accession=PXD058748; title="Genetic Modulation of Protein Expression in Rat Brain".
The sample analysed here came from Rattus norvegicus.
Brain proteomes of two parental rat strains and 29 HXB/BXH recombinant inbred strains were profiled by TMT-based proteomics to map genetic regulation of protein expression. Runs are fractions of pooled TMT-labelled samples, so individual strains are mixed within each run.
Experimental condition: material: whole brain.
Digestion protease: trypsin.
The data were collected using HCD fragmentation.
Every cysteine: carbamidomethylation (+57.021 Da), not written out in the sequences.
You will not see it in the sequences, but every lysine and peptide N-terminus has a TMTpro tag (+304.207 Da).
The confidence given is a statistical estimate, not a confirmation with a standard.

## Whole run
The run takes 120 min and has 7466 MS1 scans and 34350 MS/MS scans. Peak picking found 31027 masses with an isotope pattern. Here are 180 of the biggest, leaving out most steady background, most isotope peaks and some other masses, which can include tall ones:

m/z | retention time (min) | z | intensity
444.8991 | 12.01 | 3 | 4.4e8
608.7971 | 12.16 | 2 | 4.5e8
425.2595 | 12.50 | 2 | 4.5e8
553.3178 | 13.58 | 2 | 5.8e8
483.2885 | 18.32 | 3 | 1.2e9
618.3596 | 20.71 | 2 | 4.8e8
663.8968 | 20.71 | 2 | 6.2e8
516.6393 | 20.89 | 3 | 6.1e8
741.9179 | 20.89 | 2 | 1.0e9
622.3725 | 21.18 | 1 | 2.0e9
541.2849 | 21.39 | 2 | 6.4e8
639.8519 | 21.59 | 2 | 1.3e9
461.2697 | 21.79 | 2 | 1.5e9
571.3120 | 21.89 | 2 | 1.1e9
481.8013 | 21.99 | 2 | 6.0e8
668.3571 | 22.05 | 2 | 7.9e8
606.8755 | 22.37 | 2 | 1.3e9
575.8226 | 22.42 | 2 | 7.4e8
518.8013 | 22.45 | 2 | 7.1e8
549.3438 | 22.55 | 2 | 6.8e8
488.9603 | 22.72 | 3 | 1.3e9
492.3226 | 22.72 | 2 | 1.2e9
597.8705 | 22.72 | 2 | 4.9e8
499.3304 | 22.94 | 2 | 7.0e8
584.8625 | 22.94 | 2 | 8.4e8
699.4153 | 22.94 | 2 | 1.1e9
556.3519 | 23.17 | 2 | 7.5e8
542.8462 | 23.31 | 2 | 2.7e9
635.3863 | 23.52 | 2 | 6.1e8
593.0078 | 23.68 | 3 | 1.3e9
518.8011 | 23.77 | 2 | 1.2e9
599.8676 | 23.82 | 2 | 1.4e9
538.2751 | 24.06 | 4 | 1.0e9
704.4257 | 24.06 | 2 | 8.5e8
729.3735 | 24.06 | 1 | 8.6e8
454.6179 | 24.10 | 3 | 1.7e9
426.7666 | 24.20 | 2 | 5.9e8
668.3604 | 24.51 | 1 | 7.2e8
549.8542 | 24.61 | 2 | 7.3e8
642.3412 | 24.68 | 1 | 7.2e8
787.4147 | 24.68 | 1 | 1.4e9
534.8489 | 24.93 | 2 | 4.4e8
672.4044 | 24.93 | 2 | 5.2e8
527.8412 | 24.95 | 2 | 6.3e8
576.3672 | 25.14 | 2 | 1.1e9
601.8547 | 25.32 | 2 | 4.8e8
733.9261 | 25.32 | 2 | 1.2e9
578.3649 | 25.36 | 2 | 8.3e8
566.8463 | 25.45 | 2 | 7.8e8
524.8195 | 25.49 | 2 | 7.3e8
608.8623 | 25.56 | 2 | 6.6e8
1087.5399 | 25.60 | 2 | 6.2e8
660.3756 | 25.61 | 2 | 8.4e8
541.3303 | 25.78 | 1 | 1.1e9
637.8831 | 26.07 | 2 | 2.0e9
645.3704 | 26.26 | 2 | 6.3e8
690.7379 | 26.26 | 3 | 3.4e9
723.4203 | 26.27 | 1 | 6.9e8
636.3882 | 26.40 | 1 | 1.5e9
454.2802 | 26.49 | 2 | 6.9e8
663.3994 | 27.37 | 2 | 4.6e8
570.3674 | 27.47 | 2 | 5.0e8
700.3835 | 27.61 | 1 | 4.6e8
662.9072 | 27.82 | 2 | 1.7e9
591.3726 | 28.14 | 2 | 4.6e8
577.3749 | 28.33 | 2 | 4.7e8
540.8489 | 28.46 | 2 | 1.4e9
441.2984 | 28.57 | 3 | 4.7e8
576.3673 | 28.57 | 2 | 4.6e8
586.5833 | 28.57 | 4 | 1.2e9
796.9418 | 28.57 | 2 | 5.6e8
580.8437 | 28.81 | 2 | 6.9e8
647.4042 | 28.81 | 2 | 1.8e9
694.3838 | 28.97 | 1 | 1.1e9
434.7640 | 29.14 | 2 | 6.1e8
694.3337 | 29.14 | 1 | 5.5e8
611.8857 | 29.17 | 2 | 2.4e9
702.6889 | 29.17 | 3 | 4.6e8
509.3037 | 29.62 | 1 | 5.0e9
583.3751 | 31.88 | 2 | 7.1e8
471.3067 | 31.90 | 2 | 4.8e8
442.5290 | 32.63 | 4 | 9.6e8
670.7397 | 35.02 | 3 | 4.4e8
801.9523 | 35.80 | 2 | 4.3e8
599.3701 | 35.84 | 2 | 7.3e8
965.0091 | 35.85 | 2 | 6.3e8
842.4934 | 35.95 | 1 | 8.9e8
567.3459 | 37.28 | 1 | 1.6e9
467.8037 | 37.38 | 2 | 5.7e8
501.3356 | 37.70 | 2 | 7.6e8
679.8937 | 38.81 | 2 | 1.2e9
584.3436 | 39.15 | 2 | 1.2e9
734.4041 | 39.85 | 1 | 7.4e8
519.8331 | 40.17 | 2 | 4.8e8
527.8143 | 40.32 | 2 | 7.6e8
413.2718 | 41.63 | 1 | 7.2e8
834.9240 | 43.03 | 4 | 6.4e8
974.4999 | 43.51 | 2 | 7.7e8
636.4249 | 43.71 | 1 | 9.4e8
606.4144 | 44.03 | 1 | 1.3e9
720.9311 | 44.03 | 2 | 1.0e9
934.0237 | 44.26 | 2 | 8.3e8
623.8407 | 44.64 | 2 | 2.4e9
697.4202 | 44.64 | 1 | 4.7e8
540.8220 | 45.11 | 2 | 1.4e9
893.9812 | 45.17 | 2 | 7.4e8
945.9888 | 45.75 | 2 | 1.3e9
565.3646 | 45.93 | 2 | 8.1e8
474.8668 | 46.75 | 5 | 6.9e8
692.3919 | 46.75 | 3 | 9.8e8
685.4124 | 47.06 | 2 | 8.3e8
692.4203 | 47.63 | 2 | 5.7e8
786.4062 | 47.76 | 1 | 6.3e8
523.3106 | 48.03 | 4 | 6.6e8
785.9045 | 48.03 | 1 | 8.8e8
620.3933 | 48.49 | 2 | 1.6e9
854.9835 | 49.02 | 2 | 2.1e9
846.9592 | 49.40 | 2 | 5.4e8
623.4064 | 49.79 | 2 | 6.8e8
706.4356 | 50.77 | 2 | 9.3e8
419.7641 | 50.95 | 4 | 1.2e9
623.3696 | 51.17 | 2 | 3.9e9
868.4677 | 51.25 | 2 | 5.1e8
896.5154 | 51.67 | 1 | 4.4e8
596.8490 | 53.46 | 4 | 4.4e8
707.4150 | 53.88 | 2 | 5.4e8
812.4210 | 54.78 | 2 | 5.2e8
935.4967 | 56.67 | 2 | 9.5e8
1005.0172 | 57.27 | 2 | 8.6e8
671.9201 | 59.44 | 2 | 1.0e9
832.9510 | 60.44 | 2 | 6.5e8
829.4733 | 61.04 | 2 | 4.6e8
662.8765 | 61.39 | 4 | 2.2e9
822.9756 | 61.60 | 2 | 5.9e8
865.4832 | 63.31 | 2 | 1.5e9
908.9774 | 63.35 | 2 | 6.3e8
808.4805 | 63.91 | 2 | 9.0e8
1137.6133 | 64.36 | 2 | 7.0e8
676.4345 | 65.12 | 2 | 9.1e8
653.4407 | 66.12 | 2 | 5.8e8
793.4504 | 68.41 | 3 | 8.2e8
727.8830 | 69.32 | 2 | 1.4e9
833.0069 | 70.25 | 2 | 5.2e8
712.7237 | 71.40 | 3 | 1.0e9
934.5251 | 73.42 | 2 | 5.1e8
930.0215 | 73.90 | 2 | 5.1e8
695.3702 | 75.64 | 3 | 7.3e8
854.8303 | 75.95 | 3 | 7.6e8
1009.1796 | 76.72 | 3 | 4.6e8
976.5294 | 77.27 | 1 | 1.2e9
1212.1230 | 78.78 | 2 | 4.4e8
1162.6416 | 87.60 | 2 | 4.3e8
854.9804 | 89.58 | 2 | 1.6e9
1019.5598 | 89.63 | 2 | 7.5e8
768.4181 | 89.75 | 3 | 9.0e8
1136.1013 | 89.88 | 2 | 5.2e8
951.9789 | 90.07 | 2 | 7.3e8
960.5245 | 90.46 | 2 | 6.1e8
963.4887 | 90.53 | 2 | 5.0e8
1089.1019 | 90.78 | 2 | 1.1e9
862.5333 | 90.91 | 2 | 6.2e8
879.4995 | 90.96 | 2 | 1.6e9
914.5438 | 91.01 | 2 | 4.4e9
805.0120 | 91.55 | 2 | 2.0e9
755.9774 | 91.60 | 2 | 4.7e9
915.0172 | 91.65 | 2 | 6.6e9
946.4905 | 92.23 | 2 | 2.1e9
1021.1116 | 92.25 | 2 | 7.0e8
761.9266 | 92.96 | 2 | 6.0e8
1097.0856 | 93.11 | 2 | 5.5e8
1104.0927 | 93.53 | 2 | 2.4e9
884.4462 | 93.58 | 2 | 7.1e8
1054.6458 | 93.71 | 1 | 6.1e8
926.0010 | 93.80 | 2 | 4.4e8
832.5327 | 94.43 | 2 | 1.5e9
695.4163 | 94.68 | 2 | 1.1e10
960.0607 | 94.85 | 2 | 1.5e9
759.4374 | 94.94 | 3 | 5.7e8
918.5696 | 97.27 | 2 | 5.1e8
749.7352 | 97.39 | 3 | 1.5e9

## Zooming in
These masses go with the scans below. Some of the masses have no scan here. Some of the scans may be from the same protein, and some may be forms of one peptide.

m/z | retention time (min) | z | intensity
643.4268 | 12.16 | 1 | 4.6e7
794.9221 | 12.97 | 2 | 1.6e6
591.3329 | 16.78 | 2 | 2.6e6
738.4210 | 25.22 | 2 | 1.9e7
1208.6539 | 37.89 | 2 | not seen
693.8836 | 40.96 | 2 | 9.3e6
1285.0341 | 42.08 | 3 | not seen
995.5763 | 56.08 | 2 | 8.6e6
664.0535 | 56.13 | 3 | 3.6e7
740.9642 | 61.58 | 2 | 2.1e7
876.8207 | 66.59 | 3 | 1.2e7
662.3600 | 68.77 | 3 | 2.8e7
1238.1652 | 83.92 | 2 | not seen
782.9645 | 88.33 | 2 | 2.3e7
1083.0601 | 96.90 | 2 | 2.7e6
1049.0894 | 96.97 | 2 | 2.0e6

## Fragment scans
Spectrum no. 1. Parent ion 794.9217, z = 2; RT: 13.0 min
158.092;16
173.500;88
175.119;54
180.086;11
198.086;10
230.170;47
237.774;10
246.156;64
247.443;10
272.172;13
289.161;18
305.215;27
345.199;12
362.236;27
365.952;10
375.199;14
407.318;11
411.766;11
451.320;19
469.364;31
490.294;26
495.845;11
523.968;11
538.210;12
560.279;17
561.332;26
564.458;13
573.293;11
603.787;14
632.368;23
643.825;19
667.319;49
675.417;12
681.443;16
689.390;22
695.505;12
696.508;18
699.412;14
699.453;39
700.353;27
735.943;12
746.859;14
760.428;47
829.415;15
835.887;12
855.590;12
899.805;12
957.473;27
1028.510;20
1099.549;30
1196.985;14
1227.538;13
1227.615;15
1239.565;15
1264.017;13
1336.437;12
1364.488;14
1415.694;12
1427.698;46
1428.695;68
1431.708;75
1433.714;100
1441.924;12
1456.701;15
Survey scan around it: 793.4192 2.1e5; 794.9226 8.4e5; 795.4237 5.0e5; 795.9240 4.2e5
Peak labels: y1 +R = 175.12; y2 +A = 246.16; y3 +E = 375.20; y5 +GQ = 560.28; y8 +PTA = 829.42; y10 +GA = 957.47; y11 +A = 1028.51; y12 +A = 1099.55; y13 +Q = 1227.62; b1 +G = 362.24; b2 +Q = 490.29; b3 +A = 561.33; b4 +A = 632.37; b5 +G = 689.39; b6 +A = 760.43; y1-NH3 = 158.09; tag ion = 305.22
Suggested sequence: GQAAGAPTAGQEAR
ID confidence: 0.99
Source protein: POP1 homolog, ribonuclease P/MRP subunit (Pop1, D4AE75)

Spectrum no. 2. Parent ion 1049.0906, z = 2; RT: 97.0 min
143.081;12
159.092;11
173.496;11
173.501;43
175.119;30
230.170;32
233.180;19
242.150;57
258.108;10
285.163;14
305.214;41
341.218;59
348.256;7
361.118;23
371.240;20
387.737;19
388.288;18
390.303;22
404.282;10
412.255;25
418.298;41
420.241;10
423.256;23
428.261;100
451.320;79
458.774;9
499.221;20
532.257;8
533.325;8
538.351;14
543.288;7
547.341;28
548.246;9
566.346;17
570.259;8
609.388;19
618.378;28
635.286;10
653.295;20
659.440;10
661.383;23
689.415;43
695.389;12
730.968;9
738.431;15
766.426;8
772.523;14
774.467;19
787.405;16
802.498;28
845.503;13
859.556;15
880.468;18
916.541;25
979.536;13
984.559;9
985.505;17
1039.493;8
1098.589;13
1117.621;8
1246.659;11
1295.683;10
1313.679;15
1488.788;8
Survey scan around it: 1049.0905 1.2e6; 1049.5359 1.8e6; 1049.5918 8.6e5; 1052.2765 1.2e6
Peak labels: y1 +K = 451.32; y2 +S = 538.35; y3 +A = 609.39; y4 +E = 738.43; y8 = 1295.68; b1 +I = 418.30; b2 +E = 547.34; b3 +A = 618.38; b4 +A = 689.42; b5 +L = 802.50; b7 +WE = 1117.62; b8 +E = 1246.66; b10 +IE = 1488.79; a1 = 390.30; imm(W) = 159.09; tag ion = 305.21
Suggested sequence: IEAALWEEIEASK
ID confidence: 0.99
Source protein: Large ribosomal subunit protein bL19m (Mrpl19, A6IAH2)
Likely interfering peptide: VEQIAAIAQELNELDYHDAVNVNDR/3 at m/z 1048.54, with y1 = 175.12; b2 = 533.33; b3 = 661.38; b4 = 774.47; y7 = 787.41; b5 = 845.50; b6 = 916.54; y9 = 1039.49

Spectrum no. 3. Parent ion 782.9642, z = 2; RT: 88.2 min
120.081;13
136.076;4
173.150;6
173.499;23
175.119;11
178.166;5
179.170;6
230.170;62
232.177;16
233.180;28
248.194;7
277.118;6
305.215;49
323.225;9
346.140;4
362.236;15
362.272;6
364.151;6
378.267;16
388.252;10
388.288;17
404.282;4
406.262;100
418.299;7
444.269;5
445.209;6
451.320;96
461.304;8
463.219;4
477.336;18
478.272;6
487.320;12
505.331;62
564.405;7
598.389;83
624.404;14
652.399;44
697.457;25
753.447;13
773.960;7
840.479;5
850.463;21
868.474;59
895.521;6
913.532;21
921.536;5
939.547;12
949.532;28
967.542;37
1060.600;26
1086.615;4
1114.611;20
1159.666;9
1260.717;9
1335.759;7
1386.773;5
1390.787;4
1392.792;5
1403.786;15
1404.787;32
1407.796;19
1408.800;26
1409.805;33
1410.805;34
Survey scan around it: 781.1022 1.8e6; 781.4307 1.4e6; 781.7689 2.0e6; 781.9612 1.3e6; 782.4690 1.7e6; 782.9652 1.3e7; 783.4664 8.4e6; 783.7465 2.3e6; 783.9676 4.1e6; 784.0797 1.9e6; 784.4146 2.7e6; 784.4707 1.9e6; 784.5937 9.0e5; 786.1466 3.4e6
Peak labels: y1 +K = 451.32; y2 +F = 598.39; y3 +V = 697.46; y5 +ES = 913.53; y6 +F = 1060.60; y7 +V = 1159.67; b1 +T = 406.26; b2 +V = 505.33; b3 +F = 652.40; b5 +ES = 868.47; b6 +V = 967.54; b7 +F = 1114.61; y5-H2O = 895.52; b2-H2O = 487.32; b5-H2O = 850.46; b6-H2O = 949.53; a1 = 378.27; a2 = 477.34; a3 = 624.40; a5 = 840.48; a6 = 939.55; a7 = 1086.62; parent-H2O 2+ = 773.96; internal-FE = 277.12; internal-FES-H2O = 346.14; internal-FES = 364.15; internal-VFES = 463.22; imm(F) = 120.08; tag ion = 305.22
Suggested sequence: TVFESVFK
ID confidence: 0.99
Source protein: CD48 antigen (Cd48, P10252)

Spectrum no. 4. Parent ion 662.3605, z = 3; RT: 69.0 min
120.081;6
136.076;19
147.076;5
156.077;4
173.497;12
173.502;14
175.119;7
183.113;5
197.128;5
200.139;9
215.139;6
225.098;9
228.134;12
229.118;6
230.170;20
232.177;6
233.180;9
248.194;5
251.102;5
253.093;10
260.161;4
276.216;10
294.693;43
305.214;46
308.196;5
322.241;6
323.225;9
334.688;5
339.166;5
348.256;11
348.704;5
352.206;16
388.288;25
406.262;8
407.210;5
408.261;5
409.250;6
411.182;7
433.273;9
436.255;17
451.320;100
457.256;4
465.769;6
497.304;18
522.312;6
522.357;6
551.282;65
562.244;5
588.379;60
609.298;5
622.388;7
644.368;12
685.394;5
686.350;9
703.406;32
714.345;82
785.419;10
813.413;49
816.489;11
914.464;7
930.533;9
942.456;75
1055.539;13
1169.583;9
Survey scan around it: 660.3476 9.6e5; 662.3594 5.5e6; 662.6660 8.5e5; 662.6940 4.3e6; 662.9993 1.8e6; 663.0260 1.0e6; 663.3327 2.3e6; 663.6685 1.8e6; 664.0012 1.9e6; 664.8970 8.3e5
Peak labels: y1 +K = 451.32; y2 +H = 588.38; y2 2+ = 294.69; y3 +D = 703.41; y3 2+ = 352.21; y4 +I = 816.49; y5 +N = 930.53; y5 2+ = 465.77; y6 2+ +I = 522.31; b1 +M = 436.26; b2 +D = 551.28; b3 +Y = 714.35; b4 +V = 813.41; b5 +E = 942.46; b6 +I = 1055.54; b7 +N = 1169.58; y3-H2O = 685.39; y5-NH3 2+ = 457.26; a1 = 408.26; a3 = 686.35; a4 = 785.42; a5 = 914.46; internal-IN-CO = 200.14; internal-DH-CO = 225.10; internal-IN = 228.13; internal-VE = 229.12; internal-DH = 253.09; imm(Y) = 136.08; tag ion = 305.21
Suggested sequence: MDYVEINIDHK
ID confidence: 0.99
Source protein: Vigilin (Hdlbp, Q9Z1A6)

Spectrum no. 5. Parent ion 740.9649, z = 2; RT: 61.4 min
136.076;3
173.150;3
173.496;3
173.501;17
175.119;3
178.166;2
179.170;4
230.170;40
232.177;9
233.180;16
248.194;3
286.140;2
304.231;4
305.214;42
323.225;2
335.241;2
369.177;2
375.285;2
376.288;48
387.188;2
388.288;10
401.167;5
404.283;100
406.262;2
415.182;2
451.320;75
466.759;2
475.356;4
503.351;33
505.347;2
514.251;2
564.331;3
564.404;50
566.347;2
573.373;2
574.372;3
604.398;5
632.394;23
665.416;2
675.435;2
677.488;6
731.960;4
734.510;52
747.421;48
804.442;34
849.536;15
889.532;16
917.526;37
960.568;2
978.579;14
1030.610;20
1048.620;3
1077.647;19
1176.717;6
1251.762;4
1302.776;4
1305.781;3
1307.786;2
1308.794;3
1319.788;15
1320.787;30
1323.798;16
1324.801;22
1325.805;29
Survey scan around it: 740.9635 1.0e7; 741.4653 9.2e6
Peak labels: y1 +K = 451.32; y2 +L = 564.40; y3 +I = 677.49; y4 +G = 734.51; y5 +D = 849.54; y6 +E = 978.58; y7 +V = 1077.65; b1 +V = 404.28; b2 +V = 503.35; b3 +E = 632.39; b4 +D = 747.42; b5 +G = 804.44; b6 +I = 917.53; b7 +L = 1030.61; y6-H2O = 960.57; a1 = 376.29; a2 = 475.36; a3 = 604.40; a6 = 889.53; parent-H2O 2+ = 731.96; internal-DGI = 286.14; internal-VEDG = 401.17; internal-EDGI = 415.18; tag ion = 305.21
Suggested sequence: VVEDGILK
ID confidence: 0.99
Source protein: Catenin alpha-1 (Ctnna1, Q5U302)

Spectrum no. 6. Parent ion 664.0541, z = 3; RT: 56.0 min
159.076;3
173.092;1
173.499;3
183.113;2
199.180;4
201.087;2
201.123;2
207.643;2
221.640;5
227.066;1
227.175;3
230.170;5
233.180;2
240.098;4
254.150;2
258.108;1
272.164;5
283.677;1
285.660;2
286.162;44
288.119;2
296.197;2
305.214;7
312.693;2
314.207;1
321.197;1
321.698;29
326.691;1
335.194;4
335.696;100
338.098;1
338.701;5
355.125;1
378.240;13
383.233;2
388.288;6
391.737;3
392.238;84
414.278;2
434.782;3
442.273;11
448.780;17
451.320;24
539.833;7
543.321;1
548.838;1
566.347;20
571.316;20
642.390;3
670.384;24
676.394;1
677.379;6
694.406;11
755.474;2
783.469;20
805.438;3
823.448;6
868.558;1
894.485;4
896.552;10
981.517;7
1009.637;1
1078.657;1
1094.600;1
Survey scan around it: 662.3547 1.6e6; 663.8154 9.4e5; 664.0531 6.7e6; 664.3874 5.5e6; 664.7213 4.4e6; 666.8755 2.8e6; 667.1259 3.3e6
Peak labels: y1 +K = 451.32; y2 +D = 566.35; y2 2+ = 283.68; y3 +Q = 694.41; y4 +E = 823.45; y5 +A = 894.49; y6 +S = 981.52; y7 +I = 1094.60; b1 +H = 442.27; b1 2+ = 221.64; b2 +E = 571.32; b2 2+ = 286.16; b3 +V = 670.38; b3 2+ = 335.70; b4 +L = 783.47; b4 2+ = 392.24; b5 +L = 896.55; b5 2+ = 448.78; b6 +I = 1009.64; b7 2+ +S = 548.84; y3-H2O = 676.39; y3-NH3 = 677.38; y3-H2O 2+ = 338.70; y4-H2O = 805.44; b3-H2O 2+ = 326.69; b4-H2O 2+ = 383.23; b7-H2O = 1078.66; b7-H2O 2+ = 539.83; a1 = 414.28; a2 = 543.32; a3 = 642.39; a4 = 755.47; a5 = 868.56; internal-SA = 159.08; internal-AE-CO = 173.09; internal-IS-H2O = 183.11; internal-LL-CO = 199.18; internal-AE = 201.09; internal-IS = 201.12; internal-LL = 227.18; internal-EQ-H2O = 240.10; internal-EQ = 258.11; internal-SAE = 288.12; internal-LIS-H2O = 296.20; internal-LIS = 314.21; tag ion = 305.21
Suggested sequence: HEVLLISAEQDK
ID confidence: 0.99
Source protein: Vigilin (Hdlbp, Q9Z1A6)

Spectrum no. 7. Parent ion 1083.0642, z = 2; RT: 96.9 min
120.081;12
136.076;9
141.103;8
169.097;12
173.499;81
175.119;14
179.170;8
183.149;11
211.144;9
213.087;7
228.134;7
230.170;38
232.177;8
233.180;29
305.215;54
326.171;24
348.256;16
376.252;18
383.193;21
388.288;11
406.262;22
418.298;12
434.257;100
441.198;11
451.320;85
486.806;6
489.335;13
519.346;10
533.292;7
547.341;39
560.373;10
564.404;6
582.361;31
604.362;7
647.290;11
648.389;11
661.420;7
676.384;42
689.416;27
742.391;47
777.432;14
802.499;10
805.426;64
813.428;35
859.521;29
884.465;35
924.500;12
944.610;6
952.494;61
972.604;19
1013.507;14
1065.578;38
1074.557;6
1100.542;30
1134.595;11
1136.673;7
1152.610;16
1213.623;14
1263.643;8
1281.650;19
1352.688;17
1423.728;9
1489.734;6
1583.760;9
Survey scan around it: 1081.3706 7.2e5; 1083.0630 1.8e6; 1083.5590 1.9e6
Peak labels: y1 +K = 451.32; y2 +M = 582.36; y3 +C = 742.39; y4 +A = 813.43; y5 +A = 884.47; y6 +E = 1013.51; y7 +S = 1100.54; y8 +L = 1213.62; y10 +EF = 1489.73; b1 +E = 434.26; b2 +I = 547.34; b3 +E = 676.38; b4 +E = 805.43; b5 +F = 952.49; b6 +L = 1065.58; b7 +S = 1152.61; b8 +E = 1281.65; b9 +A = 1352.69; b10 +A = 1423.73; b11 +C = 1583.76; b7-H2O = 1134.60; b8-H2O = 1263.64; a1 = 406.26; a2 = 519.35; a3 = 648.39; a4 = 777.43; a5 = 924.50; imm(F) = 120.08; tag ion = 305.22
Suggested sequence: EIEEFLSEAACMK
ID confidence: 0.99
Source protein: Tyrosine-protein kinase Mer (Mertk, P57097)

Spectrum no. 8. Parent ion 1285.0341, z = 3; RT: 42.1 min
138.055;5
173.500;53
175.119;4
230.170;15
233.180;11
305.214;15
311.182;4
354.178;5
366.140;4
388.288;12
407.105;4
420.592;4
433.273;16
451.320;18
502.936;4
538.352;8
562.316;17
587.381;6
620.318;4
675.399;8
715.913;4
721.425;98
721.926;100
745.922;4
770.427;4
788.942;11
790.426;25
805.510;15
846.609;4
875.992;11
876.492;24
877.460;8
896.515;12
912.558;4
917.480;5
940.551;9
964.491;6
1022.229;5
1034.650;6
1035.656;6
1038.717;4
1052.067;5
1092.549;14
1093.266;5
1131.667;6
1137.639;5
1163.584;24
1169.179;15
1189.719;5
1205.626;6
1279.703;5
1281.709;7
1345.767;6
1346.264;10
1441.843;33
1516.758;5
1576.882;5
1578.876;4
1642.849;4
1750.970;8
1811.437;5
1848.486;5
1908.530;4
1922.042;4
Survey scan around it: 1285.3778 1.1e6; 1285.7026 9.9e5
Peak labels: y1 +K = 451.32; y2 +S = 538.35; y5 +PGL = 805.51; y8 +PTQ = 1131.67; y11 +PGR = 1441.84; y11 2+ = 721.43; y14 +PPD = 1750.97; y14 2+ = 875.99; y17 2+ +PGK = 1169.18; y20 2+ +PQQ = 1345.77; b1 +Q = 433.27; b2 +E = 562.32; b3 +L = 675.40; b4 +D = 790.43; b5 +S = 877.46; b6 +S = 964.49; b7 +Q = 1092.55; b8 +A = 1163.58; b11 +PQQ = 1516.76; b14 2+ +PGK = 1052.07; y12-NH3 2+ = 770.43; internal-PGR = 311.18; internal-PQQ = 354.18; internal-PGK = 587.38; internal-PPDPGR = 620.32; internal-PGKPPD = 896.52; internal-PQQPGK = 940.55; tag ion = 305.21; y11 2+ isotope = 721.93; y20 2+ isotope = 1346.26
Suggested sequence: QELDSSQAPQQPGKPPDPGRPTQPGLSK
ID confidence: 0.99
Source protein: Protein piccolo (Pclo, Q9JKS6)

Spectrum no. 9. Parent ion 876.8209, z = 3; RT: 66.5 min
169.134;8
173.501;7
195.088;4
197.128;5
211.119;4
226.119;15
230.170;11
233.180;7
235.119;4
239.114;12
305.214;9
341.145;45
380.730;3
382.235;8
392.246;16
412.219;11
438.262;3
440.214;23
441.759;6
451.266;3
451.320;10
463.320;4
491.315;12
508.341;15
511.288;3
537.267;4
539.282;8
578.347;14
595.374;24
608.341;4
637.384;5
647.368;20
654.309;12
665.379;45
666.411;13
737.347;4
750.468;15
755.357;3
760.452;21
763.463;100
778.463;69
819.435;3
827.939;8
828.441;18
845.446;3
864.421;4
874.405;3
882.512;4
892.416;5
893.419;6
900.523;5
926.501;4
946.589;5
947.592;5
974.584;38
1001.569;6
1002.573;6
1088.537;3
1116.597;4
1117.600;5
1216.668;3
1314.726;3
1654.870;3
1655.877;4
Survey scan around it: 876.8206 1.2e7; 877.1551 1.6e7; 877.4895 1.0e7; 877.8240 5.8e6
Peak labels: y1 +K = 451.32; y2 +G = 508.34; y3 +S = 595.37; y4 +A = 666.41; y5 +P = 763.46; y5 2+ = 382.24; y6 +H = 900.52; y7 +T = 1001.57; y8 +D = 1116.60; y9 2+ +V = 608.34; y13 = 1654.87; y13 2+ = 827.94; b1 +S = 392.25; b2 +V = 491.32; b3 +S = 578.35; b4 +S = 665.38; b5 +I = 778.46; b7 +PV = 974.58; b10 +PQD = 1314.73; y6-H2O = 882.51; y6-H2O 2+ = 441.76; b4-H2O = 647.37; b5-H2O = 760.45; a2 = 463.32; a4 = 637.38; a5 = 750.47; a7 = 946.59; internal-PV-CO = 169.13; internal-PV = 197.13; internal-TH-CO = 211.12; internal-PQ = 226.12; internal-HP = 235.12; internal-TH = 239.11; internal-PQD = 341.15; internal-VPQD = 440.21; internal-PVPQD = 537.27; internal-PQDVV = 539.28; internal-PQDVVD = 654.31; tag ion = 305.21; a7 isotope = 947.59; y7 isotope = 1002.57; y8 isotope = 1117.60; y13 isotope = 1655.88
Suggested sequence: SVSSIPVPQDVVDTHPASGK
ID confidence: 0.99
Source protein: Autophagy-related protein 16-1 (Atg16l1, A0A0G2K9U6)

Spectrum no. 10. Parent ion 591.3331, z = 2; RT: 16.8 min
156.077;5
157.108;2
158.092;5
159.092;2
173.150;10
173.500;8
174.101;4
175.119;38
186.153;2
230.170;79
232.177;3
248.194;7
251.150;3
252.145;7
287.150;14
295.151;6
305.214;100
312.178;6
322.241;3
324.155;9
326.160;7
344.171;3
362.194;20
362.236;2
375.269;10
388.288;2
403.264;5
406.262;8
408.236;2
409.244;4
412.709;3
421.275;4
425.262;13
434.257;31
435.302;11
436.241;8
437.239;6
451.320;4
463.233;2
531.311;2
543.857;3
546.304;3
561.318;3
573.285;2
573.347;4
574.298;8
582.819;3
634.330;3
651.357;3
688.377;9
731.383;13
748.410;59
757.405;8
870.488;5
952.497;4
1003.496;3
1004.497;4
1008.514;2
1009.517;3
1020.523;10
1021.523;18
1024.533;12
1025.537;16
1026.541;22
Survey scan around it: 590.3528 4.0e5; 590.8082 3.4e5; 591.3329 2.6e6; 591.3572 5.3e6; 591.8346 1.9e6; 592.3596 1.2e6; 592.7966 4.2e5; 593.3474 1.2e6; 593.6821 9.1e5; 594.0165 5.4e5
Peak labels: y1 +R = 175.12; y2 +H = 312.18; y3 +I = 425.26; y5 +PE = 651.36; y6 +P = 748.41; b1 +E = 434.26; b2 +P = 531.31; b4 +PE = 757.41; b5 +I = 870.49; y1-H2O = 157.11; y1-NH3 = 158.09; y2-NH3 = 295.15; y3-NH3 = 408.24; y5-NH3 = 634.33; y6-NH3 = 731.38; a1 = 406.26; parent-NH3 2+ = 582.82; internal-PPE = 324.16; internal-PPEI = 437.24; internal-PPEIH = 574.30; tag ion = 305.21
Suggested sequence: EPPEIHR
ID confidence: 0.95
Source protein: FERM domain containing 5 (Frmd5, A0ABK0LPZ1)

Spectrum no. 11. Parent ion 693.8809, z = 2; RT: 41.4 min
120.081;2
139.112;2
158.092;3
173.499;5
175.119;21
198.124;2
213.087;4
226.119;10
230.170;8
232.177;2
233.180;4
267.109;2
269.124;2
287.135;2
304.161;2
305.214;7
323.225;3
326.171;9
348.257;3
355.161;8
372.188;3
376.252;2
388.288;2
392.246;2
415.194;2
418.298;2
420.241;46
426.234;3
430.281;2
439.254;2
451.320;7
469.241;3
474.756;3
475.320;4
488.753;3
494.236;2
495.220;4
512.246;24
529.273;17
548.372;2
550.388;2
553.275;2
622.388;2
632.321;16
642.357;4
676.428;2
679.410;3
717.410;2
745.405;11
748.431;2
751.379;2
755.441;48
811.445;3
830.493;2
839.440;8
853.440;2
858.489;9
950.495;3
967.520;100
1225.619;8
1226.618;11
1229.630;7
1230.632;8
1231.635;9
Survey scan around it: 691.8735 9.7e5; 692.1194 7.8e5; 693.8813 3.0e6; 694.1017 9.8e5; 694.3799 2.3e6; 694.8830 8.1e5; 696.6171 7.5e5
Peak labels: y1 +R = 175.12; y2 +E = 304.16; y4 +PQ = 529.27; y5 +L = 642.36; y6 +L = 755.44; y8 +PD = 967.52; b1 +D = 420.24; b3 +PD = 632.32; b4 +L = 745.41; b5 +L = 858.49; y1-NH3 = 158.09; y2-NH3 = 287.14; y3-NH3 = 415.19; y4-NH3 = 512.25; y7-NH3 = 853.44; y8-NH3 = 950.50; a1 = 392.25; a4 = 717.41; a5 = 830.49; internal-PQ-CO = 198.12; internal-PD = 213.09; internal-PQ = 226.12; internal-PDL = 326.17; internal-PQE = 355.16; internal-PDLL = 439.25; tag ion = 305.21
Suggested sequence: DPDLLPQER
ID confidence: 0.99
Source protein: Ras-specific guanine nucleotide-releasing factor 1 (Rasgrf1, P28818) (or a close relative)

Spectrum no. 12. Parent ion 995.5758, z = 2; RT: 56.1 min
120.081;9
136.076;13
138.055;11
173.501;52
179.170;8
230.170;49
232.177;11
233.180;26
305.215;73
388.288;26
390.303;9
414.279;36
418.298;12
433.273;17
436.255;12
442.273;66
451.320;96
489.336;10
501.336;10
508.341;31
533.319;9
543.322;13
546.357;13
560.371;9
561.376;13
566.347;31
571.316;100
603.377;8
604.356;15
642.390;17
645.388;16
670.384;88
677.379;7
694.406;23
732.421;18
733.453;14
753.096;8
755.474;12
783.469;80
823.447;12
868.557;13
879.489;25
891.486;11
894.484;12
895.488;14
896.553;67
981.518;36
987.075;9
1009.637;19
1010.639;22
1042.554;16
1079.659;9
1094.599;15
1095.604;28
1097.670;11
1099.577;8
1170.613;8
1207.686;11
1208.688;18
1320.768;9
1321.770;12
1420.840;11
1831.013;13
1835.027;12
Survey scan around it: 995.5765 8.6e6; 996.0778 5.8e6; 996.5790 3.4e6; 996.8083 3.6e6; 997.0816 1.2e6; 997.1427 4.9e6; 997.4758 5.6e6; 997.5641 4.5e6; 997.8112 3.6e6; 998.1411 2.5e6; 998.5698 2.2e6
Same neutral mass as scan 6, at another charge and at about the same time. Shared peaks include that scan's b6, y1, y2, y3, y4, y5, y6 and y7.
Peak labels: y1 +K = 451.32; y2 +D = 566.35; y3 +Q = 694.41; y4 +E = 823.45; y5 +A = 894.48; y6 +S = 981.52; y7 +I = 1094.60; y8 +L = 1207.69; y9 +L = 1320.77; b1 +H = 442.27; b2 +E = 571.32; b3 +V = 670.38; b4 +L = 783.47; b5 +L = 896.55; b6 +I = 1009.64; y3-NH3 = 677.38; a1 = 414.28; a2 = 543.32; a3 = 642.39; a4 = 755.47; a5 = 868.56; tag ion = 305.22; b6 isotope = 1010.64; y9 isotope = 1321.77
Suggested sequence: HEVLLISAEQDK
ID confidence: 0.99
Source protein: Vigilin (Hdlbp, Q9Z1A6)

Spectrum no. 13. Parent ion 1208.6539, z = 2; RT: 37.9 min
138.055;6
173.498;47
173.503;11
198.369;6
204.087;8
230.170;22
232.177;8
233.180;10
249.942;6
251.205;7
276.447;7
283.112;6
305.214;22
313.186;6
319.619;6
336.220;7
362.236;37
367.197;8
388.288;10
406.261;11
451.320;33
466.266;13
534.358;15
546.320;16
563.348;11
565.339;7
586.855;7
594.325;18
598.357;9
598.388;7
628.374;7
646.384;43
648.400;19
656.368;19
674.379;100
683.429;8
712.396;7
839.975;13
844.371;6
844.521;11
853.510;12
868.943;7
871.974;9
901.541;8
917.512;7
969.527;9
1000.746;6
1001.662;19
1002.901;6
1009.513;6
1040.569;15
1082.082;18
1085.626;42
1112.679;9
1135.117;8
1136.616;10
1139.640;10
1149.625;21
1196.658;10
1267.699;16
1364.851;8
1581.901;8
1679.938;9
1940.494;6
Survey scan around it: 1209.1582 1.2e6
Peak labels: y1 +K = 451.32; y2 +M[Oxidation] = 598.36; y3 +N = 712.40; y8 = 1149.63; y14 2+ = 871.97; b1 +G = 362.24; b3 +PS = 546.32; b4 +Q = 674.38; b7 +PPT = 969.53; b8 +A = 1040.57; b9 +V = 1139.64; b10 +Q = 1267.70; y2-CH4SO = 534.36; y3-CH4SO = 648.40; y5-CH4SO = 844.52; y6-CH4SO = 901.54; y8-CH4SO = 1085.63; y13-CH4SO = 1581.90; y14-CH4SO 2+ = 839.98; b4-H2O = 656.37; a4 = 646.38; internal-PPTA = 367.20; internal-PPTAV = 466.27; internal-PPTAVQ = 594.33; tag ion = 305.21
Suggested sequence: GPSQPPTAVQPSGPVNM[Oxidation]K
ID confidence: 0.90
Source protein: Paralemmin A kinase anchor protein (Pakap, A0A8I6A5A3)

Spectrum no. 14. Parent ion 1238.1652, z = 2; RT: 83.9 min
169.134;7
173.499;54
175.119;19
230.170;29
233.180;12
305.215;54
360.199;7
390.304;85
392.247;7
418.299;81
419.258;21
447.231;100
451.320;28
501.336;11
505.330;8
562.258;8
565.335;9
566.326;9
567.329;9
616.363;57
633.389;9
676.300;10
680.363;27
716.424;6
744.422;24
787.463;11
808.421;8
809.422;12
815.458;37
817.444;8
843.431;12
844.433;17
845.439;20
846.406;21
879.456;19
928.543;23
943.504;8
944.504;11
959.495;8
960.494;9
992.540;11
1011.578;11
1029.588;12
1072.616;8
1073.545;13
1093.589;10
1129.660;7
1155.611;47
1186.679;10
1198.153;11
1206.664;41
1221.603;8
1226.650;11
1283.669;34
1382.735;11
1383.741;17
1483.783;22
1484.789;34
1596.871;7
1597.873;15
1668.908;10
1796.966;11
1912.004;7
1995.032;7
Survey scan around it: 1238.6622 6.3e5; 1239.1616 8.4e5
Peak labels: y1 +R = 175.12; y4 +GGA = 360.20; y5 +S = 447.23; y6 +D = 562.26; y7 +N = 676.30; y9 +GL = 846.41; y10 +I = 959.50; y12 +PV = 1155.61; y13 +A = 1226.65; y14 +G = 1283.67; y15 +V = 1382.74; y16 +T = 1483.78; y17 +I = 1596.87; b1 +I = 418.30; b2 +M[Oxidation] = 565.34; b3 +D = 680.36; b4 +Q = 808.42; b5 +A = 879.46; b6 +I = 992.54; b7 +T = 1093.59; b2-CH4SO = 501.34; b3-CH4SO = 616.36; b4-CH4SO = 744.42; b5-CH4SO = 815.46; b6-CH4SO = 928.54; b7-CH4SO = 1029.59; a1 = 390.30; tag ion = 305.22; y10 isotope = 960.49; y15 isotope = 1383.74; y16 isotope = 1484.79
Suggested sequence: IM[Oxidation]DQAITVGAPVIGLNDSGGAR
ID confidence: 0.99
Source protein: Propionyl-CoA carboxylase beta chain, mitochondrial (Pccb, P07633)

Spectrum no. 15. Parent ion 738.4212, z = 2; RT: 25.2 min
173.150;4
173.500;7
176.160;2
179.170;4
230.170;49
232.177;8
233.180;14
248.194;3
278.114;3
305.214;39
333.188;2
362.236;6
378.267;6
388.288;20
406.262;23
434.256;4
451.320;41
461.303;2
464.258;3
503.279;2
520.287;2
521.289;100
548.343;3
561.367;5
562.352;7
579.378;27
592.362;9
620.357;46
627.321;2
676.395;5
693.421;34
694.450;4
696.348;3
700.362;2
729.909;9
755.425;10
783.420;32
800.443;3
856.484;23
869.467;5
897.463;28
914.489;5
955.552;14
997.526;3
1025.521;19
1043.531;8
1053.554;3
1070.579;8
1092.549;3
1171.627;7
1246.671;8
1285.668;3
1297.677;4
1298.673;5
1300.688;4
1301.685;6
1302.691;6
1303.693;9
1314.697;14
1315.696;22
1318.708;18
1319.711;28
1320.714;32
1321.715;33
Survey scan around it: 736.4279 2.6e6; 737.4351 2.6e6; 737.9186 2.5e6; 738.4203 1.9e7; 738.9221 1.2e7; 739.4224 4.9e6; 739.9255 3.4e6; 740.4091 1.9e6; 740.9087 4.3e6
Peak labels: y1 +K = 451.32; y2 +Q = 579.38; y3 +N = 693.42; y4 +Y = 856.48; y5 +V = 955.55; y6 +D = 1070.58; b1 +T = 406.26; b2 +D = 521.29; b3 +V = 620.36; b4 +Y = 783.42; b5 +N = 897.46; b6 +Q = 1025.52; y2-H2O = 561.37; y2-NH3 = 562.35; y3-NH3 = 676.40; y6-NH3 = 1053.55; b2-H2O = 503.28; a1 = 378.27; a3 = 592.36; a4 = 755.43; a5 = 869.47; a6 = 997.53; parent-NH3 2+ = 729.91; internal-YN = 278.11; tag ion = 305.21
Suggested sequence: TDVYNQK
ID confidence: 0.99
Source protein: Teneurin transmembrane protein 4 (Tenm4, A0ABK0LJN5)

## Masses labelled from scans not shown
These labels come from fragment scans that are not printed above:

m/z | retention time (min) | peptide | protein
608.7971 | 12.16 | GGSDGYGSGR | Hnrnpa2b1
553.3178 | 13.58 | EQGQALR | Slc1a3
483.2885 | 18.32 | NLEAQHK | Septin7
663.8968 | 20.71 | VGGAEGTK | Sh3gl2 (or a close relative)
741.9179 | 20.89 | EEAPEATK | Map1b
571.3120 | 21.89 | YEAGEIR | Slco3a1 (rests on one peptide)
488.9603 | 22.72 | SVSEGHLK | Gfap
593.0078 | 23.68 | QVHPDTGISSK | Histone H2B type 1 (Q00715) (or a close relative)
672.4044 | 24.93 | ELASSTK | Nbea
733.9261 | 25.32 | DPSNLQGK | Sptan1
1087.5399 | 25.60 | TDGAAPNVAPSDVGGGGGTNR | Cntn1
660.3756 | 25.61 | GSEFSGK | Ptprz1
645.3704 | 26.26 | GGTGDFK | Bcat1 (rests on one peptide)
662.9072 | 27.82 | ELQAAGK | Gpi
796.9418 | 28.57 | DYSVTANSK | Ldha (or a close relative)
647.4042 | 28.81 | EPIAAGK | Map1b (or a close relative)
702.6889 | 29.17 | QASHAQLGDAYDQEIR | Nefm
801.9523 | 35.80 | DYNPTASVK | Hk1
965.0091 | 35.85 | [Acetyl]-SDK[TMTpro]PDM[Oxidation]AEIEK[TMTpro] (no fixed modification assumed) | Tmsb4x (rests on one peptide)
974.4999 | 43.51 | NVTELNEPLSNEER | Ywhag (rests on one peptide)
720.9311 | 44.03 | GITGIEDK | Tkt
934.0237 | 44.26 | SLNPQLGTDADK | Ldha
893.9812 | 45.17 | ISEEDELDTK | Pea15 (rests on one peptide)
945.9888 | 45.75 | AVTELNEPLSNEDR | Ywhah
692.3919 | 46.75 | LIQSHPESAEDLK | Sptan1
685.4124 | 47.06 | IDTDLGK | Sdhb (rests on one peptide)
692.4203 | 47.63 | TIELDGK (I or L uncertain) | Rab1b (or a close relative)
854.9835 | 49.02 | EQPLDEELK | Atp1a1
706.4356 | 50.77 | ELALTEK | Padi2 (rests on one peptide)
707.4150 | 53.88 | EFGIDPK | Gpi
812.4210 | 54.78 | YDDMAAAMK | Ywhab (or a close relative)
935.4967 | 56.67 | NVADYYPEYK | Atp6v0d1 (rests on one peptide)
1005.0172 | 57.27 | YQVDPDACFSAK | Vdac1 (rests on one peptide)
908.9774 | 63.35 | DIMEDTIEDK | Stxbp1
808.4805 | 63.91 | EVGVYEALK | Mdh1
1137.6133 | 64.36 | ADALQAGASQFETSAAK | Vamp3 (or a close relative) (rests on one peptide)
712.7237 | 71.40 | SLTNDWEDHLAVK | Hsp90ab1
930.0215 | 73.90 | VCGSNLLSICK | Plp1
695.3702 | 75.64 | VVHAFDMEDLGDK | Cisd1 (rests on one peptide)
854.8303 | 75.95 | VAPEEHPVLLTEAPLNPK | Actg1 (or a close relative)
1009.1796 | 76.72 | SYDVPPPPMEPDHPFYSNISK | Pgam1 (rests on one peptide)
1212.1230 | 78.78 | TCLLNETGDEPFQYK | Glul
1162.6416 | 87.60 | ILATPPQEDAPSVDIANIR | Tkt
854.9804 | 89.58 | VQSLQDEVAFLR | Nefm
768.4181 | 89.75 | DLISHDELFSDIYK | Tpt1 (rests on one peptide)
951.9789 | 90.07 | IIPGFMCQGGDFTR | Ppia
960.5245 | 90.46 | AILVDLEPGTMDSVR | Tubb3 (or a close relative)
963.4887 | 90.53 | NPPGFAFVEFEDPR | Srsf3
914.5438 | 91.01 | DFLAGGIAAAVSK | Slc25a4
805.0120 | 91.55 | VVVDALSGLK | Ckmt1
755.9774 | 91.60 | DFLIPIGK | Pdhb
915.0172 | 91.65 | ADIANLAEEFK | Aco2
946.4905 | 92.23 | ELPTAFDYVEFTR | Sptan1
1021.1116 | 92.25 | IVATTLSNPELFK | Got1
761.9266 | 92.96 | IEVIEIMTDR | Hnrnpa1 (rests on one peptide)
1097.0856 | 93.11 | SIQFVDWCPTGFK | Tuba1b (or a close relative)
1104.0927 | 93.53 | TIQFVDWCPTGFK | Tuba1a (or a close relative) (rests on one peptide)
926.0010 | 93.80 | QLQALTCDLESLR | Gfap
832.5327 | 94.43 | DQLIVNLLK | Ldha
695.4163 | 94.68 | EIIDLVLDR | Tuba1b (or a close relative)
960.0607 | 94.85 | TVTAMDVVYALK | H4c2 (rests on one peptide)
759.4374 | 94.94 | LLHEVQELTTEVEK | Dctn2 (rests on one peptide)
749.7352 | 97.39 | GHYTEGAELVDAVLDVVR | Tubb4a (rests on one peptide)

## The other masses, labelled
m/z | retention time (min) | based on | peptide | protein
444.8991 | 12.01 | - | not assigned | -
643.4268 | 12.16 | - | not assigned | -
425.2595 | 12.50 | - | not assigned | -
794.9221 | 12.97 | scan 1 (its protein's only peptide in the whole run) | GQAAGAPTAGQEAR | Pop1 (rests on one peptide)
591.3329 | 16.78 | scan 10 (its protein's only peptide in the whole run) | EPPEIHR | Frmd5 (rests on one peptide)
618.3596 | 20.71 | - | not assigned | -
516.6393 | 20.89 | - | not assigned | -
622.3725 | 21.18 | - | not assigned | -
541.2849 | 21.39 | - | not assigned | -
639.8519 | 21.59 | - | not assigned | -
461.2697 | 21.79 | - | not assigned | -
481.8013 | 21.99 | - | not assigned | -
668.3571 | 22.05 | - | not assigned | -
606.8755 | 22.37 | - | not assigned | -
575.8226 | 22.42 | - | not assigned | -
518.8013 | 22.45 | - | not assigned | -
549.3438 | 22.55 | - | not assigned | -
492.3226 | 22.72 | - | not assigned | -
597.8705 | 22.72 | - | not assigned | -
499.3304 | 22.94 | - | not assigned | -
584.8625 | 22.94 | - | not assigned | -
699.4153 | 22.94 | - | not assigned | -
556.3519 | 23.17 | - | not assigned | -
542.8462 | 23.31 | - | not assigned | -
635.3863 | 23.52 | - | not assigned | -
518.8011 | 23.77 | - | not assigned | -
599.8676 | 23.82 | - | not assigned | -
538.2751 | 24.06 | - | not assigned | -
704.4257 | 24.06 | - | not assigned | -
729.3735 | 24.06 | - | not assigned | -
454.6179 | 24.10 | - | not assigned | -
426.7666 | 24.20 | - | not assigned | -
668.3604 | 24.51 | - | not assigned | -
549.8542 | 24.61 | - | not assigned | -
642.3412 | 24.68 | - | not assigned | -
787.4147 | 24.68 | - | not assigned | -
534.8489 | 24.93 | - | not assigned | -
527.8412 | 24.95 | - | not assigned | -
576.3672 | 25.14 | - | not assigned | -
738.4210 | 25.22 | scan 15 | TDVYNQK | Tenm4
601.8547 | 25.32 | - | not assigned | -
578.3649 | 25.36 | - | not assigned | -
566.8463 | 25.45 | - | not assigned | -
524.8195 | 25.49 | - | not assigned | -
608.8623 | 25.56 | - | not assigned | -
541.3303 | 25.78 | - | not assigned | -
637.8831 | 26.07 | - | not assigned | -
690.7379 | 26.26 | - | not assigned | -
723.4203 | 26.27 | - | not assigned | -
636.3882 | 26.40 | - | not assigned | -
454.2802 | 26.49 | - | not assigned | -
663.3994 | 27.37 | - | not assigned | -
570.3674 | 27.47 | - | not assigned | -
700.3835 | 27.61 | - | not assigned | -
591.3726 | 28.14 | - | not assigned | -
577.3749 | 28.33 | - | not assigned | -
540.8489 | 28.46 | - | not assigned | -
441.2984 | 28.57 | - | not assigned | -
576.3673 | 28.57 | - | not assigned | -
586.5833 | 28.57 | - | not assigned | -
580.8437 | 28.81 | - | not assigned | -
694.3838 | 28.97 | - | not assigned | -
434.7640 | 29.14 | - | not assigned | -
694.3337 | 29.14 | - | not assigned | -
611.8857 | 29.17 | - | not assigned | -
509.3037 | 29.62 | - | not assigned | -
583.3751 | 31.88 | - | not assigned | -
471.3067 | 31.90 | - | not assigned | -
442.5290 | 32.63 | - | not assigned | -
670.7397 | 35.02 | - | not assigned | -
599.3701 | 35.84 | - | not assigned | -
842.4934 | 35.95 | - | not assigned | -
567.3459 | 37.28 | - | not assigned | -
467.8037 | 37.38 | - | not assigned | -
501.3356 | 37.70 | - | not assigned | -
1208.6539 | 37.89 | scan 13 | GPSQPPTAVQPSGPVNM[Oxidation]K | Pakap
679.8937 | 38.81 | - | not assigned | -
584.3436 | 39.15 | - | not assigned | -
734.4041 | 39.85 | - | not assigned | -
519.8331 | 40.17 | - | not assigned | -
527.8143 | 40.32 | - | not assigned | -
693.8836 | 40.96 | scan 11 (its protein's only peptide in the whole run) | DPDLLPQER | Rasgrf1 (or a close relative) (rests on one peptide)
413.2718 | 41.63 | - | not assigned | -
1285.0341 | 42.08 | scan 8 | QELDSSQAPQQPGKPPDPGRPTQPGLSK | Pclo
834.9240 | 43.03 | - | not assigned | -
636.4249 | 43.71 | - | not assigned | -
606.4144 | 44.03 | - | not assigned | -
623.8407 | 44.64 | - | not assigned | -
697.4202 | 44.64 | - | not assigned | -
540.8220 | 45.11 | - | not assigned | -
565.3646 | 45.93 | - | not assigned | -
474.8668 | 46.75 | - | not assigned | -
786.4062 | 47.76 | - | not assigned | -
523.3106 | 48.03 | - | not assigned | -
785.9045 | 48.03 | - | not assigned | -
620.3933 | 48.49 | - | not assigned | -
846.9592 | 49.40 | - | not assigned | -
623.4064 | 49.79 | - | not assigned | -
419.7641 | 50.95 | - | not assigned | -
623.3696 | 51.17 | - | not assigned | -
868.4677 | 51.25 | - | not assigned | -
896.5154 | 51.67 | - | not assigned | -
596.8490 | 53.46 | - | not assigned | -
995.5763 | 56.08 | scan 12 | HEVLLISAEQDK | Hdlbp
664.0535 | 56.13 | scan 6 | HEVLLISAEQDK | Hdlbp
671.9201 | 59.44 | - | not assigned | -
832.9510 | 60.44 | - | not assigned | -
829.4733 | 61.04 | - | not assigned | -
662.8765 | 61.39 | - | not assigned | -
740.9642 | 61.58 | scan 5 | VVEDGILK | Ctnna1
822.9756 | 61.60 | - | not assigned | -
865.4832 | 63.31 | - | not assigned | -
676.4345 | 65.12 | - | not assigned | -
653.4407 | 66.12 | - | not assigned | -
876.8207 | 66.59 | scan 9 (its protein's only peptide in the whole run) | SVSSIPVPQDVVDTHPASGK | Atg16l1 (rests on one peptide)
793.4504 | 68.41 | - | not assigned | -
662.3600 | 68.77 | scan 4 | MDYVEINIDHK | Hdlbp
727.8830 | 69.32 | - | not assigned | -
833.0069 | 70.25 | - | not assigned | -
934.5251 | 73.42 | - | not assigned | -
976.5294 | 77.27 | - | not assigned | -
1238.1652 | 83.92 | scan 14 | IM[Oxidation]DQAITVGAPVIGLNDSGGAR | Pccb
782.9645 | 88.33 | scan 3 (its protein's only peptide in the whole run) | TVFESVFK | Cd48 (rests on one peptide)
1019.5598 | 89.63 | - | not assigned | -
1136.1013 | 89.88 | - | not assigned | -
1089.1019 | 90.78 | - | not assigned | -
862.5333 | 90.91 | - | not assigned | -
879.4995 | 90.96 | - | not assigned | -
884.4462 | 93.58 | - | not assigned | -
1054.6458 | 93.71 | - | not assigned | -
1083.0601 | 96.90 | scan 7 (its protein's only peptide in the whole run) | EIEEFLSEAACMK | Mertk (rests on one peptide)
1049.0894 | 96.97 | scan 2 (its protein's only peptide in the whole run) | IEAALWEEIEASK | Mrpl19 (rests on one peptide)
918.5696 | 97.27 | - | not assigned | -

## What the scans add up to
- Scans 4, 6 and 12: 2 peptides of Vigilin (Hdlbp, Q9Z1A6). These scans cover residues 210-221 and 435-445 of its 1268 residues.